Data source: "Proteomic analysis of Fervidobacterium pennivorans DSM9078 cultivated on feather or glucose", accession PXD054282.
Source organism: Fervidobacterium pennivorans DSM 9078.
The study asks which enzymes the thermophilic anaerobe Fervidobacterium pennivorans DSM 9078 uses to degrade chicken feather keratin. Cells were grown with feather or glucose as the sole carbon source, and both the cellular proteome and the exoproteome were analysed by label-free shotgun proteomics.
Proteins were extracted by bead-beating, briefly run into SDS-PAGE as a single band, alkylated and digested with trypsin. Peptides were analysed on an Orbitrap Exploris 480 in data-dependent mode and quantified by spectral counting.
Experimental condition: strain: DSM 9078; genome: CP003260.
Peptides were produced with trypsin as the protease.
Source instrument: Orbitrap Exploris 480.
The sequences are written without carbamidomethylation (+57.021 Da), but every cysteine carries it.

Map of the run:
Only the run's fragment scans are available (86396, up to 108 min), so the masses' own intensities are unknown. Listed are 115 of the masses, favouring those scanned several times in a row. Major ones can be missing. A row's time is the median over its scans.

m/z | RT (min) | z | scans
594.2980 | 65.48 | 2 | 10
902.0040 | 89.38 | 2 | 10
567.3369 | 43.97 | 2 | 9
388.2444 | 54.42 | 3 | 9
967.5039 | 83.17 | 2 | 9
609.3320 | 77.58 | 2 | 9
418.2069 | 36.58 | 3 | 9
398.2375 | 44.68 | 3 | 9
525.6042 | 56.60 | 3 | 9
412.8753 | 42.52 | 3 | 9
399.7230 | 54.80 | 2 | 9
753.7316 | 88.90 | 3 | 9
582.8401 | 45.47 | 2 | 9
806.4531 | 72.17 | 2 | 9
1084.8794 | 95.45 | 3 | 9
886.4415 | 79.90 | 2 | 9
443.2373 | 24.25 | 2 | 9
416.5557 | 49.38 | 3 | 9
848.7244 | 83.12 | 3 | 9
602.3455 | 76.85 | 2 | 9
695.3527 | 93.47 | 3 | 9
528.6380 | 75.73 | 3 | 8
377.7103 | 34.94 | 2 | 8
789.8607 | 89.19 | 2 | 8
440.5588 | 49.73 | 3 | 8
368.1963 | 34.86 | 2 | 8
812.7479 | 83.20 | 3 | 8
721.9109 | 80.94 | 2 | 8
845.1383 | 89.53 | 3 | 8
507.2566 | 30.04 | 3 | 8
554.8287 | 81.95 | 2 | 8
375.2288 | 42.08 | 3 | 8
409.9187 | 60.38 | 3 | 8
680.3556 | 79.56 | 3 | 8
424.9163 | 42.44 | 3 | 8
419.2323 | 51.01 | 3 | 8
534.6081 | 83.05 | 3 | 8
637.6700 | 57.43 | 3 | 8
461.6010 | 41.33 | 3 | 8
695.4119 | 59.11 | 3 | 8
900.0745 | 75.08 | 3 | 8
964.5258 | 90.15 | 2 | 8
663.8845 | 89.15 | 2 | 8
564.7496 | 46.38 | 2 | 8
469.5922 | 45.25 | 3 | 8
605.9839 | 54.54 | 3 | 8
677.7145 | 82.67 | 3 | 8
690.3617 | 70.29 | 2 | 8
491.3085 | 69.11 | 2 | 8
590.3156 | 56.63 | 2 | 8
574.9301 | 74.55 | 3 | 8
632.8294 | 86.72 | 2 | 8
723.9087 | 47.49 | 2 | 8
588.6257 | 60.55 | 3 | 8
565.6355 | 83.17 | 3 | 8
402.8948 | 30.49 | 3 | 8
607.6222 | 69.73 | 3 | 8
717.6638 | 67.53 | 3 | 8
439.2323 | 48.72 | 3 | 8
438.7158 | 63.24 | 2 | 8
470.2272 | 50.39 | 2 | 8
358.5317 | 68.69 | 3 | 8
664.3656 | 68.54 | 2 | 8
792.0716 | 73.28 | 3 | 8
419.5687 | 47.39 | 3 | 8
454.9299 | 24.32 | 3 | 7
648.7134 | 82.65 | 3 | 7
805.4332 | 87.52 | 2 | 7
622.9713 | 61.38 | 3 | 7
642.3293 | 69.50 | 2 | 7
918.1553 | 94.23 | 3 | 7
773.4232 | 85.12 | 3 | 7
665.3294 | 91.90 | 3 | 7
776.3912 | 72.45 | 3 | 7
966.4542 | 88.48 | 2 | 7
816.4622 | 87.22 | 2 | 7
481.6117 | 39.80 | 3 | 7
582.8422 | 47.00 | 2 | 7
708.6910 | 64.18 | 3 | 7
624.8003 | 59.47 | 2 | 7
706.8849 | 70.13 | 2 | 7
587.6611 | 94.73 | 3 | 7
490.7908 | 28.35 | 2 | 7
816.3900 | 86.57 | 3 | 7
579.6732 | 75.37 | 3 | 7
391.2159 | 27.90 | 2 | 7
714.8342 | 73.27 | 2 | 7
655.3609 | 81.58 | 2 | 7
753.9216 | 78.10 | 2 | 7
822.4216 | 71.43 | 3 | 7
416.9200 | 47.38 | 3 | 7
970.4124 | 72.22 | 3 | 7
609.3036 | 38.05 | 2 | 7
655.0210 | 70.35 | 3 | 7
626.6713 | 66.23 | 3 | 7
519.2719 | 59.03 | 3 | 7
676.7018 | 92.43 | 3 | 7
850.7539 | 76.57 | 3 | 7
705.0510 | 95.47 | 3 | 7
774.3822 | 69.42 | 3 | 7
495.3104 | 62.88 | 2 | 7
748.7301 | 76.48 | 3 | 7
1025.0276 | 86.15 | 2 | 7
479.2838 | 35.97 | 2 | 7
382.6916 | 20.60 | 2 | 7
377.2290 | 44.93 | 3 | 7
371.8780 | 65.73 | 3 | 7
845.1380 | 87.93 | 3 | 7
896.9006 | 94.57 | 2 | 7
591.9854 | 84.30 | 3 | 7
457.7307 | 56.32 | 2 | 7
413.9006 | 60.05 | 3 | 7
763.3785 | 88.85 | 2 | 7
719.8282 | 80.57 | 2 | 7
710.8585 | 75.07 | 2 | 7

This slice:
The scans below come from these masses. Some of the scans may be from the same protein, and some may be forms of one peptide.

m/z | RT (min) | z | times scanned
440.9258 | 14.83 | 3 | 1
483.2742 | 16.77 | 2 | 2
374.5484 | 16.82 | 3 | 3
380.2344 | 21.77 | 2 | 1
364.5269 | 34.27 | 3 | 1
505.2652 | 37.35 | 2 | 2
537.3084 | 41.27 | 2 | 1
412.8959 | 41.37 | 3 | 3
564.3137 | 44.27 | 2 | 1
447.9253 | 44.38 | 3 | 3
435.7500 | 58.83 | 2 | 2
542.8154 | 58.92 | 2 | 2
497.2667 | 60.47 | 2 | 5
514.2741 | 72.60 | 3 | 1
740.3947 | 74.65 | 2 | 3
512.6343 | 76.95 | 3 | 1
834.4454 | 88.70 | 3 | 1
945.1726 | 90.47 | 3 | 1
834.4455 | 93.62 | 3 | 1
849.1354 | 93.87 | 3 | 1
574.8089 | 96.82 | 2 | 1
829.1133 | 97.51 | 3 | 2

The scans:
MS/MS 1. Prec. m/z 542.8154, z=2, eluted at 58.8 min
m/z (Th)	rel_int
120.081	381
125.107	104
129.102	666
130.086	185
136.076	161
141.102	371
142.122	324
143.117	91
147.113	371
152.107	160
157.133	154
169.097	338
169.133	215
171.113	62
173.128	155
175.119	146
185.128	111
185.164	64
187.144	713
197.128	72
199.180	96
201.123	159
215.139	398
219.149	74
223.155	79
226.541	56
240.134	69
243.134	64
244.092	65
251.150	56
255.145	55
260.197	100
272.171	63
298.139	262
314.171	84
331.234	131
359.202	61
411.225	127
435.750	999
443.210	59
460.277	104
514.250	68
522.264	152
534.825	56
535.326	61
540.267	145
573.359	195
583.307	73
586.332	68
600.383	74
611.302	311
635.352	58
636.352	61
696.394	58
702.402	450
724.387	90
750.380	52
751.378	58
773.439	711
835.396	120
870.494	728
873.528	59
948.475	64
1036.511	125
Peak assignments: 129.102 [y1-H2O], 130.086 [y1-NH3], 141.102 [internal-PA-CO], 147.113 [y1], 169.097 [internal-PA], 187.144 [a2], 197.128 [b2-H2O], 215.139 [b2], 243.134 [internal-EL], 260.197 [y2], 298.139 [internal-PAE], 314.171 [internal-AEL], 331.234 [y3], 411.225 [internal-PAEL], 435.750 [y8^2], 443.210 [internal-AELE], 460.277 [y4], 540.267 [internal-PAELE], 573.359 [y5], 611.302 [internal-PAELEA], 702.402 [y6], 773.439 [y7], 870.494 [y8]
First choice: LTPAELEALK (almost certain)
From: ABC-type dipeptide/oligopeptide/nickel transport system, permease component (Ferpe_0613, H9UB50)
Probable co-eluting peptide: LAFEKGEVDIYSPR, 3+, precursor 541.95. Ions: 175.119 [y1], 185.128 [b2], 272.171 [y2], 359.202 [y3], 522.264 [y4], 635.352 [y5], 750.380 [y6]

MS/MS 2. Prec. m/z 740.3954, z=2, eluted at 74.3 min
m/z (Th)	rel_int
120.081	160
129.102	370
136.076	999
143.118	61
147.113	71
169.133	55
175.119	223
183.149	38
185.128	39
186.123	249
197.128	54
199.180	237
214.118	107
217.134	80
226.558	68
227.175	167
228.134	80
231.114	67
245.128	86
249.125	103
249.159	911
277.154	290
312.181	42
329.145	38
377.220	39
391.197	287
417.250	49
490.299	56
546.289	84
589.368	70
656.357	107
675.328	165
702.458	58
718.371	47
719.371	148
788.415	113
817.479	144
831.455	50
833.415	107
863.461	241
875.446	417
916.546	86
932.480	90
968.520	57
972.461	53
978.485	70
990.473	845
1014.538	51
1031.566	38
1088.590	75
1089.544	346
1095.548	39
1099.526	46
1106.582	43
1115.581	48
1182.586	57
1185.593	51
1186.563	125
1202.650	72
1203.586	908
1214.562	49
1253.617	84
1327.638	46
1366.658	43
Peak assignments: 120.081 [imm(F)], 129.102 [y1-H2O], 136.076 [imm(Y)], 147.113 [y1], 199.180 [a2], 227.175 [b2], 391.197 [y3-H2O], 719.371 [y6], 833.415 [y7], 932.480 [y8], 1095.548 [y9], 1182.586 [y10], 1253.617 [y11]
First choice: LLASYVNPNVFDK (almost certain)
From: ABC-type dipeptide/oligopeptide/nickel transport system, permease component (Ferpe_0613, H9UB50)
Probable co-eluting peptide: YINVDSIEELER, 2+, precursor 740.37. Ions: 175.119 [y1], 277.154 [b2], 546.289 [y4], 675.328 [y5], 788.415 [y6], 875.446 [y7], 990.473 [y8], 1089.544 [y9], 1203.586 [y10]

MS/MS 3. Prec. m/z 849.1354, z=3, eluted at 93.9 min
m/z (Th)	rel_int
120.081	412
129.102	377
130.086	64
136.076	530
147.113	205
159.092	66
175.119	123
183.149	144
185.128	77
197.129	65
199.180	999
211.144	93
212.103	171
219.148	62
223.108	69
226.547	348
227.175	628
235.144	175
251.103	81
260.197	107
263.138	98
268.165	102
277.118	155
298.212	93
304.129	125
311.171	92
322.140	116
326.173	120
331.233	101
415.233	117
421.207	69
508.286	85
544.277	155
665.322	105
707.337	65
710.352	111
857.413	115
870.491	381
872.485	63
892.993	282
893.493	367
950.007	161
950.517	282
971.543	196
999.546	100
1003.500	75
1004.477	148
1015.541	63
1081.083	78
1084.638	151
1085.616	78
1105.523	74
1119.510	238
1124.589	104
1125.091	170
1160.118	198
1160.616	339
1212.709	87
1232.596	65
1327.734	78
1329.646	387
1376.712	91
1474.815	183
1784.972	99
Against scan 2, this peptide measures about 1065.61 Da heavier. Recurring here: that scan's b2 and y1. Moved by the same mass: scan 2's y6 to 1784.972 (y16 here).
Peak assignments: 120.081 [imm(F)], 129.102 [y1-H2O], 130.086 [y1-NH3], 136.076 [imm(Y)], 147.113 [y1], 185.128 [internal-LA], 199.180 [a2], 212.103 [internal-NP], 223.108 [internal-SY-CO], 227.175 [b2], 235.144 [internal-YV-CO], 251.103 [internal-SY], 260.197 [y2], 263.138 [internal-YV], 298.212 [b3], 304.129 [internal-ASY-H2O], 311.171 [internal-VNP], 322.140 [internal-ASY], 331.233 [y3], 421.207 [internal-ASYV], 870.491 [y8], 892.993 [y16^2], 893.493 [y16^2 13C], 950.007 [y17^2], 971.543 [y9], 999.546 [y18^2], 1081.083 [y19^2], 1084.638 [y10], 1124.589 [y20^2], 1125.091 [y20^2 13C], 1160.118 [y21^2], 1160.616 [y21^2 13C], 1212.709 [y11], 1327.734 [y12], 1474.815 [y13], 1784.972 [y16]
First choice: LLASYVNPNVFDKLTPAELEALK (almost certain)
From: ABC-type dipeptide/oligopeptide/nickel transport system, permease component (Ferpe_0613, H9UB50)

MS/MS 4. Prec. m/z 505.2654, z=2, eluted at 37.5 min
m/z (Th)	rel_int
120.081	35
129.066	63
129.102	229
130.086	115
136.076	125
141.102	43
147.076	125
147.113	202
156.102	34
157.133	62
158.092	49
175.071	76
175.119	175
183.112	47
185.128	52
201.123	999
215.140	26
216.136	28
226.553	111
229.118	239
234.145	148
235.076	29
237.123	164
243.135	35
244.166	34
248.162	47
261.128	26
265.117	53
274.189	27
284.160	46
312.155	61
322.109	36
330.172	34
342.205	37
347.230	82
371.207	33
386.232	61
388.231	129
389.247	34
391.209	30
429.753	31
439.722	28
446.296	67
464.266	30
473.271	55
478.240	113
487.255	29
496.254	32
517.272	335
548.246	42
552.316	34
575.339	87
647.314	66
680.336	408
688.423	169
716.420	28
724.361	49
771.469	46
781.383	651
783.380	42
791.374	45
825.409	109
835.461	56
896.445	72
Peak assignments: 129.102 [y1-H2O], 130.086 [y1-NH3], 147.076 [a2], 147.113 [y1], 175.071 [b2], 215.140 [y4-NH3^2], 216.136 [y2-H2O], 234.145 [y2], 322.109 [b3], 347.230 [y3], 446.296 [y4], 575.339 [y5], 688.423 [y6], 835.461 [y7]
First choice: SSM[Oxidation]LEVLSK (almost certain)
From: ABC-type dipeptide/oligopeptide/nickel transport system, permease component (Ferpe_0613, H9UB50)

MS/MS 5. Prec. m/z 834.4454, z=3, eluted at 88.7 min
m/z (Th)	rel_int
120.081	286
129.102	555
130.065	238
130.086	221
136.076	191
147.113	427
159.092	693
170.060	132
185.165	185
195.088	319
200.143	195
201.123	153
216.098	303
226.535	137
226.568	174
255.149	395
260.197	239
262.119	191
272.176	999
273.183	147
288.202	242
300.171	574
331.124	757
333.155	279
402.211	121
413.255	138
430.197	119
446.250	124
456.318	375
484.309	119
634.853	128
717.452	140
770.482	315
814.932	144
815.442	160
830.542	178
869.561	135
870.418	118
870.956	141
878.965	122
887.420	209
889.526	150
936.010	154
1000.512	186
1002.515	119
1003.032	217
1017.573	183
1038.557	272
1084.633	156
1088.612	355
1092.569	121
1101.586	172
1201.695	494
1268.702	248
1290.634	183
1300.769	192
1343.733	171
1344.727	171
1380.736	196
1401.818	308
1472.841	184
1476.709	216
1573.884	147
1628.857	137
Peak assignments: 120.081 [imm(F)], 129.102 [y1-H2O], 130.086 [y1-NH3], 147.113 [y1], 159.092 [imm(W)], 260.197 [y2], 272.176 [a2], 300.171 [b2], 333.155 [internal-FNA], 456.318 [y4], 634.853 [y11-H2O^2], 770.482 [y7], 814.932 [y15^2], 878.965 [y16^2], 1084.633 [y10], 1092.569 [y20-H2O^2], 1101.586 [y20^2], 1268.702 [y11-H2O], 1343.733 [y12], 1344.727 [y12 13C], 1628.857 [y15]
First choice: WLFNALQGDLGW[Oxidation]SQVGKEPVLK (about even)
From: ABC-type dipeptide/oligopeptide/nickel transport system, permease component (Ferpe_0613, H9UB50), if the peptide is right

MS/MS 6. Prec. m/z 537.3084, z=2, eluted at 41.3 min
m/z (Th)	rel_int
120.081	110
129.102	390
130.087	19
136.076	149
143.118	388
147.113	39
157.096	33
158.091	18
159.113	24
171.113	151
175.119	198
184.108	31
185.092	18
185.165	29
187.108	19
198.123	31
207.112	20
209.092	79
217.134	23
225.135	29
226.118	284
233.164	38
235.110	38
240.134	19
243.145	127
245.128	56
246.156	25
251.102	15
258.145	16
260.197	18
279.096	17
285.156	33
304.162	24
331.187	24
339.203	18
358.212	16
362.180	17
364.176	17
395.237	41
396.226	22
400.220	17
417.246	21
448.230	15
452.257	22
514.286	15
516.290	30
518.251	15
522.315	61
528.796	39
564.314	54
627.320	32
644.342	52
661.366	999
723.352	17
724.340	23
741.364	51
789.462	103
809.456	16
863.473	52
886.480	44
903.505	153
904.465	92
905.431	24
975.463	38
Peak assignments: 120.081 [imm(F)], 143.118 [a2], 158.091 [y1-NH3], 171.113 [b2], 175.119 [y1], 198.123 [b4-H2O^2], 217.134 [internal-PF-CO], 243.145 [internal-NK], 245.128 [internal-PF], 285.156 [b3], 304.162 [y2], 331.187 [y5^2], 358.212 [internal-PFI], 395.237 [y6^2], 396.226 [b4-NH3], 400.220 [y3-NH3], 417.246 [y3], 452.257 [y7^2], 528.796 [p-NH3^2], 564.314 [y4], 644.342 [y5-NH3], 661.366 [y5], 789.462 [y6], 886.480 [y7-NH3], 903.505 [y7]
First choice: GLNKPFIER (almost certain)
From: ABC-type dipeptide/oligopeptide/nickel transport system, permease component (Ferpe_0613, H9UB50)

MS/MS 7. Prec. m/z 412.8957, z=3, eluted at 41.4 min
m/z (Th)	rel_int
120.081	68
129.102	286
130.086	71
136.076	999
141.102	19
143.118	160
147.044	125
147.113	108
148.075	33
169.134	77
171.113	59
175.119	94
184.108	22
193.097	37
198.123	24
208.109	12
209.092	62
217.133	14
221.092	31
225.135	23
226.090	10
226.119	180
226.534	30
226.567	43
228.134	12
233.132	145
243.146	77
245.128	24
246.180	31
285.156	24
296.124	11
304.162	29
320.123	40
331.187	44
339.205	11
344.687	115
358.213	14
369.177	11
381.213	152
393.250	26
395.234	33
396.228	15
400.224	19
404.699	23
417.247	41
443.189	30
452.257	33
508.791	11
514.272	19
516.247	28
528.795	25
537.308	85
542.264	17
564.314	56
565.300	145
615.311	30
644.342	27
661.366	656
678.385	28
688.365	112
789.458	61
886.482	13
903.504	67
Compared with scan 6, the neutral mass is about 163.06 Da heavier. Recurring here: that scan's y3, y4, y5, y5^2, y6, y6^2, y7 and y7^2.
Peak assignments: 120.081 [imm(F)], 136.076 [imm(Y)], 143.118 [internal-GL-CO], 171.113 [internal-GL], 175.119 [y1], 193.097 [a2], 217.133 [internal-PF-CO], 221.092 [b2], 228.134 [internal-LN], 243.146 [internal-NK], 245.128 [internal-PF], 285.156 [internal-GLN], 304.162 [y2], 331.187 [y5^2], 358.213 [internal-PFI], 395.234 [y6^2], 417.247 [y3], 452.257 [y7^2], 528.795 [y9-NH3^2], 537.308 [y9^2], 564.314 [y4], 644.342 [y5-NH3], 661.366 [y5], 789.458 [y6], 886.482 [y7-NH3], 903.504 [y7]
First choice: YGLNKPFIER (almost certain)
From: ABC-type dipeptide/oligopeptide/nickel transport system, permease component (Ferpe_0613, H9UB50)

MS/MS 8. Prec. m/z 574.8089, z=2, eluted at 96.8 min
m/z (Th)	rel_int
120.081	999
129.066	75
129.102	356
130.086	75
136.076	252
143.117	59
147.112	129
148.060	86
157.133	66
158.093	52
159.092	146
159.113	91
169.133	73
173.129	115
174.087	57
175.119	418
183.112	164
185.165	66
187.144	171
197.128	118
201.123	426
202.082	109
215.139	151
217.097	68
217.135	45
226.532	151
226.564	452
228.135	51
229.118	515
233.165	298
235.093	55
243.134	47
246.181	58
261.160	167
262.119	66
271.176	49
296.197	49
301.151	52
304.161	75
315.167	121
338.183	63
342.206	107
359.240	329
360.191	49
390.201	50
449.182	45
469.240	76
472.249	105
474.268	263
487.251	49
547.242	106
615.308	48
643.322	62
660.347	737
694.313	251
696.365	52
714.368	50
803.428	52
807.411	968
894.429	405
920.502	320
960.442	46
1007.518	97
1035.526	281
Peak assignments: 120.081 [imm(F)], 158.093 [y1-NH3], 159.092 [imm(W)], 175.119 [y1], 201.123 [a2], 229.118 [b2], 233.165 [internal-IF-CO], 261.160 [internal-IF], 271.176 [y2-NH3], 342.206 [b3], 359.240 [y3], 449.182 [internal-FWD], 474.268 [y4], 643.322 [y5-NH3], 660.347 [y5], 807.411 [y6], 920.502 [y7], 1035.526 [y8]
First choice: LDIFWDALR (almost certain)
From: ABC-type dipeptide/oligopeptide/nickel transport system, permease component (Ferpe_0613, H9UB50)

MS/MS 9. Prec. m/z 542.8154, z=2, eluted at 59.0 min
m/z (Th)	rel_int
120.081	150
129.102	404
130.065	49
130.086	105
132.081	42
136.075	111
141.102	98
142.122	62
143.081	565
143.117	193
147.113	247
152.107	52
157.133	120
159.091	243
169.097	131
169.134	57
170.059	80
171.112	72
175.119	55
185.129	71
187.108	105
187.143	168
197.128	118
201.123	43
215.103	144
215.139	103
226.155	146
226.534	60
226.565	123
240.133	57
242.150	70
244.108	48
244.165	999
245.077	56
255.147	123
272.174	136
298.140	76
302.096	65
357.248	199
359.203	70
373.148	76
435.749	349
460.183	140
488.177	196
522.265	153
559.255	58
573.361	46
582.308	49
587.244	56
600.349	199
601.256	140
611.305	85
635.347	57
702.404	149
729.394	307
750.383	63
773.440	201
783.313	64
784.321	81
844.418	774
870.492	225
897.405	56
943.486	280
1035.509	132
Same precursor as scan 1 and at about the same time. Recurring here: scan 1's b2, y1, y5, y6, y7, y8 and y8^2.
Peak assignments: 129.102 [y1-H2O], 130.086 [y1-NH3], 147.113 [y1], 187.143 [a2], 197.128 [b2-H2O], 215.139 [b2], 435.749 [y8^2], 573.361 [y5], 702.404 [y6], 773.440 [y7], 870.492 [y8]
First choice: LTPAELEALK (almost certain)
From: ABC-type dipeptide/oligopeptide/nickel transport system, permease component (Ferpe_0613, H9UB50)
Probable co-eluting peptide: LAFEKGEVDIYSPR, 3+, precursor 541.95. Ions: 175.119 [y1], 185.129 [b2], 359.203 [y3], 522.265 [y4], 635.347 [y5], 1035.509 [y9]

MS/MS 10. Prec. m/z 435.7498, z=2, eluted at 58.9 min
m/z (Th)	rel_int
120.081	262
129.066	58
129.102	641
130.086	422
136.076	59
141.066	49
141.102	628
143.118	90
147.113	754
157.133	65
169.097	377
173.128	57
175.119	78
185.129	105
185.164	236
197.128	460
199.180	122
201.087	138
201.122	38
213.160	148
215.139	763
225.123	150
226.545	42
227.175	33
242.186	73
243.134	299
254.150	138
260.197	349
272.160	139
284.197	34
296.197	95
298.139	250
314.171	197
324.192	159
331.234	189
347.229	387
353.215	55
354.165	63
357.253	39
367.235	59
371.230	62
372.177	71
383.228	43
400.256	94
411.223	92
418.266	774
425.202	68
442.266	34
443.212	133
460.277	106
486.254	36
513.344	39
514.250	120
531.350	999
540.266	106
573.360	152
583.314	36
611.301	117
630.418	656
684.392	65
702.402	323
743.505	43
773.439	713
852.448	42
Relative to scan 1, the neutral mass is about 214.13 Da lighter. Recurring here: that scan's y1, y2, y3, y4, y5, y6 and y7.
Peak assignments: 129.102 [y1-H2O], 130.086 [y1-NH3], 141.102 [a2], 147.113 [y1], 169.097 [b2], 242.186 [y2-H2O], 260.197 [y2], 298.139 [b3], 314.171 [internal-AEL], 331.234 [y3], 354.165 [internal-ELE-H2O], 372.177 [internal-ELE], 383.228 [a4], 411.223 [b4], 442.266 [y4-H2O], 443.212 [internal-AELE], 460.277 [y4], 540.266 [b5], 573.360 [y5], 611.301 [b6], 684.392 [y6-H2O], 702.402 [y6], 773.439 [y7]
First choice: PAELEALK (almost certain)
From: ABC-type dipeptide/oligopeptide/nickel transport system, permease component (Ferpe_0613, H9UB50)

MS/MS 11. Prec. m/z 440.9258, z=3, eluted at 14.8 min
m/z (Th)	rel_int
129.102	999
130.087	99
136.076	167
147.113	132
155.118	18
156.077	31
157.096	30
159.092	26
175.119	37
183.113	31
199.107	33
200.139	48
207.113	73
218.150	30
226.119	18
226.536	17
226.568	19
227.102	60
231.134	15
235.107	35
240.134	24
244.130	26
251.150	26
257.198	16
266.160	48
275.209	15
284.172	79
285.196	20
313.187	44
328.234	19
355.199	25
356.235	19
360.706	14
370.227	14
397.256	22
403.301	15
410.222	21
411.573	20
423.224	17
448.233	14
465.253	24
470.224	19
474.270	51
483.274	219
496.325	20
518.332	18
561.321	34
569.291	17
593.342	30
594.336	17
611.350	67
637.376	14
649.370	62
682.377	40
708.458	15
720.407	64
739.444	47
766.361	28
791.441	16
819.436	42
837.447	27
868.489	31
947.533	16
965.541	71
Peak assignments: 129.102 [y1-H2O], 130.087 [y1-NH3], 147.113 [y1], 183.113 [b2-NH3], 200.139 [b2], 240.134 [b3-NH3], 266.160 [y2-H2O], 284.172 [y2], 355.199 [internal-PEK], 370.227 [y6^2], 397.256 [y3], 470.224 [internal-PEKD], 474.270 [y8-H2O^2], 483.274 [y8^2], 496.325 [y4], 561.321 [y10^2], 569.291 [internal-PEKDV], 593.342 [y5-H2O], 611.350 [y5], 682.377 [internal-PEKDVI], 739.444 [y6], 868.489 [y7], 947.533 [y8-H2O], 965.541 [y8]
First choice: AKGVPEKDVIHK (almost certain)
From: ABC-type dipeptide/oligopeptide/nickel transport system, permease component (Ferpe_0613, H9UB50)

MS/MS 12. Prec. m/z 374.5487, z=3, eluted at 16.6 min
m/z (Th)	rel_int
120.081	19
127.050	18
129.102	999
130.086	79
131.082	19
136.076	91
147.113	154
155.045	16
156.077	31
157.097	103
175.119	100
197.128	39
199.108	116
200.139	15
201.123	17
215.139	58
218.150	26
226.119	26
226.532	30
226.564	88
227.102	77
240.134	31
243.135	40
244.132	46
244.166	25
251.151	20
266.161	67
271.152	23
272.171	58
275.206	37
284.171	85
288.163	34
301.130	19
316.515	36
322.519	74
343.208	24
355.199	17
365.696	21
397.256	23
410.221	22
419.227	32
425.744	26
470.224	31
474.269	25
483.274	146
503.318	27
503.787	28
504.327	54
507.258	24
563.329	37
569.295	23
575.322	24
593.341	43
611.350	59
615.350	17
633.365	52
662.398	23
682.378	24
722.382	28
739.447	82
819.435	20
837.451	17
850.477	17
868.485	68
Relative to scan 11, the neutral mass is about 199.13 Da lighter. The peaks in common include scan 11's y1, y2, y3, y5, y6, y7 and y8^2.
Peak assignments: 129.102 [a2], 130.086 [y1-NH3], 147.113 [y1], 157.097 [b2], 197.128 [internal-VP], 199.108 [internal-PE-CO], 227.102 [internal-PE], 251.151 [internal-IH], 266.161 [y2-H2O], 284.171 [y2], 322.519 [y8^3], 355.199 [internal-PEK], 397.256 [y3], 425.744 [y7-H2O^2], 470.224 [internal-PEKD], 474.269 [y8-H2O^2], 483.274 [y8^2], 569.295 [internal-PEKDV], 593.341 [y5-H2O], 611.350 [y5], 682.378 [internal-PEKDVI], 739.447 [y6], 850.477 [y7-H2O], 868.485 [y7]
First choice: GVPEKDVIHK (almost certain)
From: ABC-type dipeptide/oligopeptide/nickel transport system, permease component (Ferpe_0613, H9UB50)

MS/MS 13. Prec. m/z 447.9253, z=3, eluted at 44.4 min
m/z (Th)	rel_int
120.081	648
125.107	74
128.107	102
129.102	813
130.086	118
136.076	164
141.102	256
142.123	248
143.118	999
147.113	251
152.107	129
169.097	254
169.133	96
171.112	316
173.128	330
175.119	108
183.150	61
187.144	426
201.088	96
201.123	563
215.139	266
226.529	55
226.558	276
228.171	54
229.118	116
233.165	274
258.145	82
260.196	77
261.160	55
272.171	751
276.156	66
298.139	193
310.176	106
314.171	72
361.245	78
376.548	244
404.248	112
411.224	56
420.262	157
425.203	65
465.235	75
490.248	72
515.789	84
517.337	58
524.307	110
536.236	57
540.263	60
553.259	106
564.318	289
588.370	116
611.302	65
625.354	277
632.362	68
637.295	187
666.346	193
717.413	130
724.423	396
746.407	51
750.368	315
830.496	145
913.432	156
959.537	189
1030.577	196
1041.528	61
Against scan 1, this peptide measures about 257.14 Da heavier. Shared peaks include that scan's b2 and y1. Moved by the same mass: that scan's y2 to 517.337 (y4 here), y3 to 588.370 (y5 here), y4 to 717.413 (y6 here), y5 to 830.496 (y7 here), y6 to 959.537 (y8 here).
Peak assignments: 129.102 [y1-H2O], 130.086 [y1-NH3], 147.113 [y1], 187.144 [a2], 215.139 [b2], 258.145 [y2-H2O], 276.156 [y2], 298.139 [internal-PAE], 314.171 [internal-AEL], 376.548 [y10^3], 404.248 [y3], 411.224 [internal-PAEL], 515.789 [y9^2], 517.337 [y4], 540.263 [internal-PAELE], 564.318 [y10^2], 588.370 [y5], 611.302 [internal-PAELEA], 625.354 [b6], 717.413 [y6], 830.496 [y7], 959.537 [y8], 1030.577 [y9]
First choice: LTPAELEALKEK (almost certain)
From: ABC-type dipeptide/oligopeptide/nickel transport system, permease component (Ferpe_0613, H9UB50)

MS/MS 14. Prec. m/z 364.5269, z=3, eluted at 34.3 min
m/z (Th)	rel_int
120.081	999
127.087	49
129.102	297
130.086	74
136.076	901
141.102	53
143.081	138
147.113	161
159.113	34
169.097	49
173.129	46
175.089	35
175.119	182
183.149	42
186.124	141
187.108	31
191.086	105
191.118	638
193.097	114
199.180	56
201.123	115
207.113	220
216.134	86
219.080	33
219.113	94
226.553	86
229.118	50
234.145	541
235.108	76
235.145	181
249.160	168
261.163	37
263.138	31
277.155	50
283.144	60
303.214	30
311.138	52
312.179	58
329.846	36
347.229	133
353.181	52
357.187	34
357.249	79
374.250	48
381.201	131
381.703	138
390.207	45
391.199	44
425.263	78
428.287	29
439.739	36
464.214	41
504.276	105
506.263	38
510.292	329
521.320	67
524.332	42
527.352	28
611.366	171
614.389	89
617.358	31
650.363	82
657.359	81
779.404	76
Peak assignments: 136.076 [imm(Y)], 175.119 [y1], 235.145 [a2], 263.138 [b2], 312.179 [y2], 425.263 [y3], 524.332 [y4], 611.366 [y5]
First choice: YVSMSVIHR (almost certain)
From: Transcriptional regulator/sugar kinase (Ferpe_1021, H9UC87)

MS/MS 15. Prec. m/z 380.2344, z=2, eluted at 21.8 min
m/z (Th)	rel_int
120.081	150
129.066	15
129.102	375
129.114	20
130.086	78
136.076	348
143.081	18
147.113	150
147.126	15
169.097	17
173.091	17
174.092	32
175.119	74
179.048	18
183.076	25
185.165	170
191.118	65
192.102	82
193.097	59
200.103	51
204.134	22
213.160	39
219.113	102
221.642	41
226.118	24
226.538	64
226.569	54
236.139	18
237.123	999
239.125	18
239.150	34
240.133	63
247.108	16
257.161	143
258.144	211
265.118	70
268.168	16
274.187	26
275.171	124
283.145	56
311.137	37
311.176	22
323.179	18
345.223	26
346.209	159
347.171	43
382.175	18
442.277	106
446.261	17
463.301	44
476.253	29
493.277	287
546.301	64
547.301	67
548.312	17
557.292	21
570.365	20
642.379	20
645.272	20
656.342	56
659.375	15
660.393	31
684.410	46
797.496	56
Peak assignments: 129.102 [y1-H2O], 130.086 [y1-NH3], 147.113 [y1], 185.165 [a2], 213.160 [b2], 258.144 [y2-H2O], 446.261 [y4], 642.379 [y6-H2O], 660.393 [y6]
First choice: VLTAVEK (more likely than not)
From: Transcriptional regulator/sugar kinase (Ferpe_1021, H9UC87), if the peptide is right
Probable co-eluting peptide: VLKLNKPAVR, 3+, precursor 379.92. Ions: 175.119 [y1], 274.187 [y2], 345.223 [y3], 442.277 [y4], 684.410 [y6], 797.496 [y7]

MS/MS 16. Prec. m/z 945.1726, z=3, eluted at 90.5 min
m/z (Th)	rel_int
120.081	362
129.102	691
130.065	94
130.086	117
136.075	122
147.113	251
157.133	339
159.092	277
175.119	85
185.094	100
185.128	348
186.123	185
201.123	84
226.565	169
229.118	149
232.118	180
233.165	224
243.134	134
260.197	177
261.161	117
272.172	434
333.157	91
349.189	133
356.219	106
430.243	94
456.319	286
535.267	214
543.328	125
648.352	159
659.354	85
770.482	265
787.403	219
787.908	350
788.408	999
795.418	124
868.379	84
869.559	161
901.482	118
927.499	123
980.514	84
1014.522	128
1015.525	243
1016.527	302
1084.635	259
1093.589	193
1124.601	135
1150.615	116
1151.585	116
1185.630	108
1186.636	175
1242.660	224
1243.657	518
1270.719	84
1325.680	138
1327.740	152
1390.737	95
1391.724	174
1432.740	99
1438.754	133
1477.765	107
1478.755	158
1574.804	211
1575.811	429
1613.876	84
Peak assignments: 120.081 [imm(F)], 129.102 [y1-H2O], 130.086 [y1-NH3], 136.075 [imm(Y)], 147.113 [y1], 159.092 [imm(W)], 260.197 [y2], 333.157 [internal-FNA], 349.189 [b3], 456.319 [y4], 535.267 [b4], 648.352 [b5], 770.482 [y7], 795.418 [b6], 869.559 [y8], 927.499 [y17^2], 980.514 [b8], 1084.635 [y10], 1093.589 [b9], 1270.719 [y11], 1327.740 [y12]
First choice: YGKWLFNALQGDLGWSQVGKEPVLK (almost certain)
From: ABC-type dipeptide/oligopeptide/nickel transport system, permease component (Ferpe_0613, H9UB50)

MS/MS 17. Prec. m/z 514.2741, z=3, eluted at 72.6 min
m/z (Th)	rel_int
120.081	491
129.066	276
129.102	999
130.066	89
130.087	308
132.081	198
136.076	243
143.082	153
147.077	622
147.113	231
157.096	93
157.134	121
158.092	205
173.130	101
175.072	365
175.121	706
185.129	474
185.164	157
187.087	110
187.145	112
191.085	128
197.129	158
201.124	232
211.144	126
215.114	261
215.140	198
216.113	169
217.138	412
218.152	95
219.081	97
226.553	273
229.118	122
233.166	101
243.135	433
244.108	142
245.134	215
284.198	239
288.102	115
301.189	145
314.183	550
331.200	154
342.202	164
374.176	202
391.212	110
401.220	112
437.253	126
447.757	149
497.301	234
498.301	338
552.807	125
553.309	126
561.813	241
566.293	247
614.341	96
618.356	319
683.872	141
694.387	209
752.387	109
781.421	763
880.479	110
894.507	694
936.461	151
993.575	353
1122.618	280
Peak assignments: 136.076 [imm(Y)], 147.077 [a2], 158.092 [y1-NH3], 175.072 [b2], 175.121 [y1], 288.102 [b3-H2O], 342.202 [internal-LEV], 374.176 [internal-MLE], 391.212 [y6^2], 437.253 [y3], 447.757 [y7^2], 552.807 [y9-H2O^2], 553.309 [y9-H2O^2 13C], 561.813 [y9^2], 566.293 [y4], 618.356 [y10^2], 683.872 [y11^2], 694.387 [y5], 781.421 [y6], 894.507 [y7], 993.575 [y8], 1122.618 [y9]
First choice: SSMLEVLSKEYVR (almost certain)
From: ABC-type dipeptide/oligopeptide/nickel transport system, permease component (Ferpe_0613, H9UB50)

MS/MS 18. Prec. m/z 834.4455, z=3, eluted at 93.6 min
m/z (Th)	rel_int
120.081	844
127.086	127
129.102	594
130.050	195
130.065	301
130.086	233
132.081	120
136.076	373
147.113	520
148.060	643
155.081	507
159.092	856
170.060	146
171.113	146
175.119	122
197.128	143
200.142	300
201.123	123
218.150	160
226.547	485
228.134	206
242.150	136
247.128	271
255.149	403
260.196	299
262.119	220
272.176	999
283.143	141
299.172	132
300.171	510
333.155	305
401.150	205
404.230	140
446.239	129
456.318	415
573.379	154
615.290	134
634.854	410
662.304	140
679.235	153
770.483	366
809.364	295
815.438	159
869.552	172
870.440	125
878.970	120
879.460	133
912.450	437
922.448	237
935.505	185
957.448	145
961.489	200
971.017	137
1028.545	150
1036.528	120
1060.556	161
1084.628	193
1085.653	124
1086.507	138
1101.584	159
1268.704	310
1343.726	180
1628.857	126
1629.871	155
Relative to scan 16, this peptide measures about 332.18 Da lighter. Recurring here: that scan's y1, y2, y4, y7, y8 and y10.
Peak assignments: 120.081 [imm(F)], 129.102 [y1-H2O], 130.086 [y1-NH3], 147.113 [y1], 159.092 [imm(W)], 171.113 [internal-LG], 197.128 [internal-PV], 228.134 [internal-QV], 242.150 [internal-LQ], 260.196 [y2], 262.119 [internal-FN], 272.176 [a2], 299.172 [internal-NAL], 300.171 [b2], 333.155 [internal-FNA], 446.239 [internal-LFNA], 456.318 [y4], 615.290 [b5-NH3], 634.854 [y11-H2O^2], 770.483 [y7], 869.552 [y8], 870.440 [y16-NH3^2], 878.970 [y16^2], 935.505 [y17^2], 971.017 [y18^2], 1084.628 [y10], 1101.584 [y20^2], 1268.704 [y11-H2O], 1343.726 [y12], 1628.857 [y15], 1629.871 [y15 13C]
First choice: WLFNALQGDLGW[Oxidation]SQVGKEPVLK (more likely than not)
From: ABC-type dipeptide/oligopeptide/nickel transport system, permease component (Ferpe_0613, H9UB50), if the peptide is right

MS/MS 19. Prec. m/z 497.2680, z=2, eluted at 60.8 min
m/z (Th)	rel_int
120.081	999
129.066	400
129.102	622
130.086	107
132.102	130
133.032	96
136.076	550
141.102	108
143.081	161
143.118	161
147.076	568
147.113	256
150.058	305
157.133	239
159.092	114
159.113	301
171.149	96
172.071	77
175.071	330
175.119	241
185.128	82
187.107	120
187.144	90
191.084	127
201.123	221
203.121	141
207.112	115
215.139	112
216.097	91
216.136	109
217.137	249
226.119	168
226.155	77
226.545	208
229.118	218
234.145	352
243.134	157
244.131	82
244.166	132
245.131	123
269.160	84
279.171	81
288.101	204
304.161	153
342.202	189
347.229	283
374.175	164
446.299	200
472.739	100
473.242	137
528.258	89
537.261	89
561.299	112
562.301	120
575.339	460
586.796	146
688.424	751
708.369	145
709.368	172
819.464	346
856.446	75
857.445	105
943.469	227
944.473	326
Relative to scan 4, the neutral mass is about 15.99 Da lighter. Recurring here: scan 4's b2, y1, y2, y3, y4, y5 and y6. Shifted by that mass: that scan's y7 to 819.464.
Peak assignments: 129.102 [y1-H2O], 130.086 [y1-NH3], 147.076 [a2], 147.113 [y1], 175.071 [b2], 215.139 [y4-NH3^2], 216.136 [y2-H2O], 234.145 [y2], 279.171 [y5-H2O^2], 288.101 [b3-H2O], 342.202 [internal-LEV], 347.229 [y3], 374.175 [internal-MLE], 446.299 [y4], 473.242 [internal-MLEV], 575.339 [y5], 688.424 [y6], 819.464 [y7]
First choice: SSMLEVLSK (almost certain)
From: ABC-type dipeptide/oligopeptide/nickel transport system, permease component (Ferpe_0613, H9UB50)

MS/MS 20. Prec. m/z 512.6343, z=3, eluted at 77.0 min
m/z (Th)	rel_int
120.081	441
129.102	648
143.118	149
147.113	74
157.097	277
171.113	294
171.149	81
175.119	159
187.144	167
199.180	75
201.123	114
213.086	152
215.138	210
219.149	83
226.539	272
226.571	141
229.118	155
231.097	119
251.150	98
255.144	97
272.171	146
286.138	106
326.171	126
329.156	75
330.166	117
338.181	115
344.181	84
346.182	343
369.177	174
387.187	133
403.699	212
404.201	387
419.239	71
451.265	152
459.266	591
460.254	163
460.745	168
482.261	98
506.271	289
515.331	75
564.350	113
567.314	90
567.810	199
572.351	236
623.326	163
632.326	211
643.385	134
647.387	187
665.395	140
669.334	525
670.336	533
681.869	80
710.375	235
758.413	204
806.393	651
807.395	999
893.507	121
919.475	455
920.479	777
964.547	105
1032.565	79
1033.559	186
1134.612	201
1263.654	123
Peak assignments: 175.119 [y1], 201.123 [b2], 329.156 [y3-NH3], 338.181 [b3], 346.182 [y3], 451.265 [b4], 459.266 [y4], 564.350 [b5], 572.351 [y5], 643.385 [y6], 647.387 [b6-H2O], 665.395 [b6], 758.413 [y7], 893.507 [b8], 964.547 [b9]
First choice: VTHLLTIDALINGR (almost certain)
From: ABC-type dipeptide/oligopeptide/nickel transport system, permease component (Ferpe_0613, H9UB50)
Probable co-eluting peptide: LGVETIIHYSFPR, 3+, precursor 511.28. Ions: 171.113 [b2], 272.171 [y2], 419.239 [y3], 506.271 [y4], 669.334 [y5], 806.393 [y6], 919.475 [y7], 1032.565 [y8]

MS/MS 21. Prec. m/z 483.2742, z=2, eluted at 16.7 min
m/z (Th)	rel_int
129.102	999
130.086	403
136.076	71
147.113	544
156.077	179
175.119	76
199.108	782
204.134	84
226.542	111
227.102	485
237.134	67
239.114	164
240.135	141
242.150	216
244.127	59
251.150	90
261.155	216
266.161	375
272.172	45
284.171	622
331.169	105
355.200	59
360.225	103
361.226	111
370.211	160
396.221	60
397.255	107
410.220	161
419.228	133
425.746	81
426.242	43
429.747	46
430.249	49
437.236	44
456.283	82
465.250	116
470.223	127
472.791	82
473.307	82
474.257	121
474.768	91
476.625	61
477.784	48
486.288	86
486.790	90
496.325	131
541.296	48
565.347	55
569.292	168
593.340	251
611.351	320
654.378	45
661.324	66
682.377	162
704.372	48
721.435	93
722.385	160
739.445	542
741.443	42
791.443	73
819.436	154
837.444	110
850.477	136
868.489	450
Compared with scan 12, this peptide measures about 156.09 Da lighter. The peaks in common include that scan's y1, y2, y3, y5, y6 and y7.
Peak assignments: 129.102 [y1-H2O], 130.086 [y1-NH3], 147.113 [y1], 199.108 [a2], 227.102 [b2], 244.127 [internal-KD], 251.150 [internal-IH], 266.161 [y2-H2O], 284.171 [y2], 355.200 [b3], 397.255 [y3], 410.220 [b7^2], 425.746 [y7-H2O^2], 456.283 [internal-KDVI], 470.223 [b4], 496.325 [y4], 541.296 [a5], 569.292 [b5], 593.340 [y5-H2O], 611.351 [y5], 654.378 [a6], 682.377 [b6], 721.435 [y6-H2O], 739.445 [y6], 791.443 [a7], 819.436 [b7], 850.477 [y7-H2O], 868.489 [y7]
First choice: PEKDVIHK (almost certain)
From: ABC-type dipeptide/oligopeptide/nickel transport system, permease component (Ferpe_0613, H9UB50)

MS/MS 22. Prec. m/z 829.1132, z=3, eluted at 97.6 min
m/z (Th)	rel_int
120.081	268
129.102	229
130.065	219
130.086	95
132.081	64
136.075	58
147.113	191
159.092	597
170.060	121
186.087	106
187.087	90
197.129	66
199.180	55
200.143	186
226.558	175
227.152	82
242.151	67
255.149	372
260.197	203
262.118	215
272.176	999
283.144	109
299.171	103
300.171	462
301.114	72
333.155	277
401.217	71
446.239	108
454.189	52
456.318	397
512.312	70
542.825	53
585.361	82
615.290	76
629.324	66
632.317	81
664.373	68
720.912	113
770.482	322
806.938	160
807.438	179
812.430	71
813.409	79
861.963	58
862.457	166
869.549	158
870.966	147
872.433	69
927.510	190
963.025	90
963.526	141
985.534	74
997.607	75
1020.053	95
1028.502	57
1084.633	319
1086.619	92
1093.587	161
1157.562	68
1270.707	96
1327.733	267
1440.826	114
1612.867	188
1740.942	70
Against scan 16, the neutral mass is about 348.18 Da lighter. The peaks in common include scan 16's y2, y4, y7, y8, y10, y11, y12 and y17^2. Moved by the same mass: scan 16's b5 to 300.171 (b2 here).
Peak assignments: 120.081 [imm(F)], 129.102 [y1-H2O], 130.086 [y1-NH3], 147.113 [y1], 159.092 [imm(W)], 186.087 [internal-NA], 197.129 [internal-PV], 242.151 [internal-LQ], 260.197 [y2], 262.118 [internal-FN], 272.176 [a2], 299.171 [internal-NAL], 300.171 [b2], 301.114 [internal-QGD], 333.155 [internal-FNA], 446.239 [internal-LFNA], 456.318 [y4], 542.825 [y10^2], 585.361 [y5], 615.290 [b5-NH3], 632.317 [b5], 664.373 [y12^2], 720.912 [y13^2], 770.482 [y7], 806.938 [y15^2], 807.438 [y15^2 13C], 861.963 [y16-H2O^2], 862.457 [y16-NH3^2], 869.549 [y8], 870.966 [y16^2], 927.510 [y17^2], 963.025 [y18^2], 963.526 [y18^2 13C], 997.607 [y9], 1020.053 [y19^2], 1084.633 [y10], 1093.587 [y20^2], 1270.707 [y11], 1327.733 [y12], 1440.826 [y13], 1612.867 [y15], 1740.942 [y16]
First choice: WLFNALQGDLGWSQVGKEPVLK (almost certain)
From: ABC-type dipeptide/oligopeptide/nickel transport system, permease component (Ferpe_0613, H9UB50)

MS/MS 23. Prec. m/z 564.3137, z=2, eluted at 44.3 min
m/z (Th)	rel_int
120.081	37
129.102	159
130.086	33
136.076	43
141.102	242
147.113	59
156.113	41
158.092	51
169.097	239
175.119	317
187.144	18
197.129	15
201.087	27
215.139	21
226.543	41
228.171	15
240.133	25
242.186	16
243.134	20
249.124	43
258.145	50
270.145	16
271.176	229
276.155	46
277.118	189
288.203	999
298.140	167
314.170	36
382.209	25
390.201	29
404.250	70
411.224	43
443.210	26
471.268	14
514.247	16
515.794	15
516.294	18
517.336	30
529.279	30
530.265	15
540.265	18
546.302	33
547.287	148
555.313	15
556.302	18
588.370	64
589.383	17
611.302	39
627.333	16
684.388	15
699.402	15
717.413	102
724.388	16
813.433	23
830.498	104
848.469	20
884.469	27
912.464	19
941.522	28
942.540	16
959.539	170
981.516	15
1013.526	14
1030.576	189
Against scan 13, this peptide measures about 214.14 Da lighter. The peaks in common include scan 13's y3, y4, y5, y6, y7, y8, y9 and y9^2. Shifted by that mass: that scan's b6 to 411.224 (b4 here).
Peak assignments: 129.102 [y1-H2O], 130.086 [y1-NH3], 141.102 [a2], 147.113 [y1], 169.097 [b2], 258.145 [y2-H2O], 270.145 [a3], 276.155 [y2], 298.140 [b3], 314.170 [internal-AEL], 404.250 [y3], 411.224 [b4], 443.210 [internal-AELE], 471.268 [y8-H2O^2], 515.794 [y9^2], 516.294 [y9^2 13C], 517.336 [y4], 540.265 [b5], 555.313 [p-H2O^2], 588.370 [y5], 611.302 [b6], 699.402 [y6-H2O], 717.413 [y6], 724.388 [b7], 830.498 [y7], 941.522 [y8-H2O], 959.539 [y8], 981.516 [b9], 1030.576 [y9]
First choice: PAELEALKEK (highly likely)
From: ABC-type dipeptide/oligopeptide/nickel transport system, permease component (Ferpe_0613, H9UB50)

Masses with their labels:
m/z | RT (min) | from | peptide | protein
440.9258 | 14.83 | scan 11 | AKGVPEKDVIHK | ABC-type dipeptide/oligopeptide/nickel transport system, permease component (H9UB50)
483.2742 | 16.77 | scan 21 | PEKDVIHK | ABC-type dipeptide/oligopeptide/nickel transport system, permease component (H9UB50)
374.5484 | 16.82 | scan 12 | GVPEKDVIHK | ABC-type dipeptide/oligopeptide/nickel transport system, permease component (H9UB50)
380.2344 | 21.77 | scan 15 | VLTAVEK (uncertain) | Transcriptional regulator/sugar kinase (H9UC87), if the peptide is right
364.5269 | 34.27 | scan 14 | YVSMSVIHR | Transcriptional regulator/sugar kinase (H9UC87)
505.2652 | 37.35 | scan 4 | SSM[Oxidation]LEVLSK | ABC-type dipeptide/oligopeptide/nickel transport system, permease component (H9UB50)
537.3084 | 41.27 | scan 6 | GLNKPFIER | ABC-type dipeptide/oligopeptide/nickel transport system, permease component (H9UB50)
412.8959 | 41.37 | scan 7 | YGLNKPFIER | ABC-type dipeptide/oligopeptide/nickel transport system, permease component (H9UB50)
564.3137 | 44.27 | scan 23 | PAELEALKEK | ABC-type dipeptide/oligopeptide/nickel transport system, permease component (H9UB50)
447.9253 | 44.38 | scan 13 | LTPAELEALKEK | ABC-type dipeptide/oligopeptide/nickel transport system, permease component (H9UB50)
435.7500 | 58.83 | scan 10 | PAELEALK | ABC-type dipeptide/oligopeptide/nickel transport system, permease component (H9UB50)
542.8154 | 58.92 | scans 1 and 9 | LTPAELEALK | ABC-type dipeptide/oligopeptide/nickel transport system, permease component (H9UB50)
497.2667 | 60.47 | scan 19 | SSMLEVLSK | ABC-type dipeptide/oligopeptide/nickel transport system, permease component (H9UB50)
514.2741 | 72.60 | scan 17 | SSMLEVLSKEYVR | ABC-type dipeptide/oligopeptide/nickel transport system, permease component (H9UB50)
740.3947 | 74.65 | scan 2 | LLASYVNPNVFDK | ABC-type dipeptide/oligopeptide/nickel transport system, permease component (H9UB50)
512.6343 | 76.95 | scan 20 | VTHLLTIDALINGR | ABC-type dipeptide/oligopeptide/nickel transport system, permease component (H9UB50)
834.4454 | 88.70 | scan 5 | WLFNALQGDLGW[Oxidation]SQVGKEPVLK (only a guess) | ABC-type dipeptide/oligopeptide/nickel transport system, permease component (H9UB50), if the peptide is right
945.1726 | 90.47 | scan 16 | YGKWLFNALQGDLGWSQVGKEPVLK | ABC-type dipeptide/oligopeptide/nickel transport system, permease component (H9UB50)
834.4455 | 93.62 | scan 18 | WLFNALQGDLGW[Oxidation]SQVGKEPVLK (uncertain) | ABC-type dipeptide/oligopeptide/nickel transport system, permease component (H9UB50), if the peptide is right
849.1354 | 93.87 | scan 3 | LLASYVNPNVFDKLTPAELEALK | ABC-type dipeptide/oligopeptide/nickel transport system, permease component (H9UB50)
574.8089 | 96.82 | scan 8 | LDIFWDALR | ABC-type dipeptide/oligopeptide/nickel transport system, permease component (H9UB50)
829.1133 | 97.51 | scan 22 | WLFNALQGDLGWSQVGKEPVLK | ABC-type dipeptide/oligopeptide/nickel transport system, permease component (H9UB50)

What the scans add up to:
- Scans 1, 2, 3, 4, 6, 7, 8, 9, 10, 11, 12, 13, 16, 17, 19, 20, 21, 22 and 23: 17 peptides of ABC-type dipeptide/oligopeptide/nickel transport system, permease component (Ferpe_0613, H9UB50). These scans cover residues 35-94, 188-210, 233-245 and 249-260 of its 345 residues. Scans 5 and 18 may belong here too.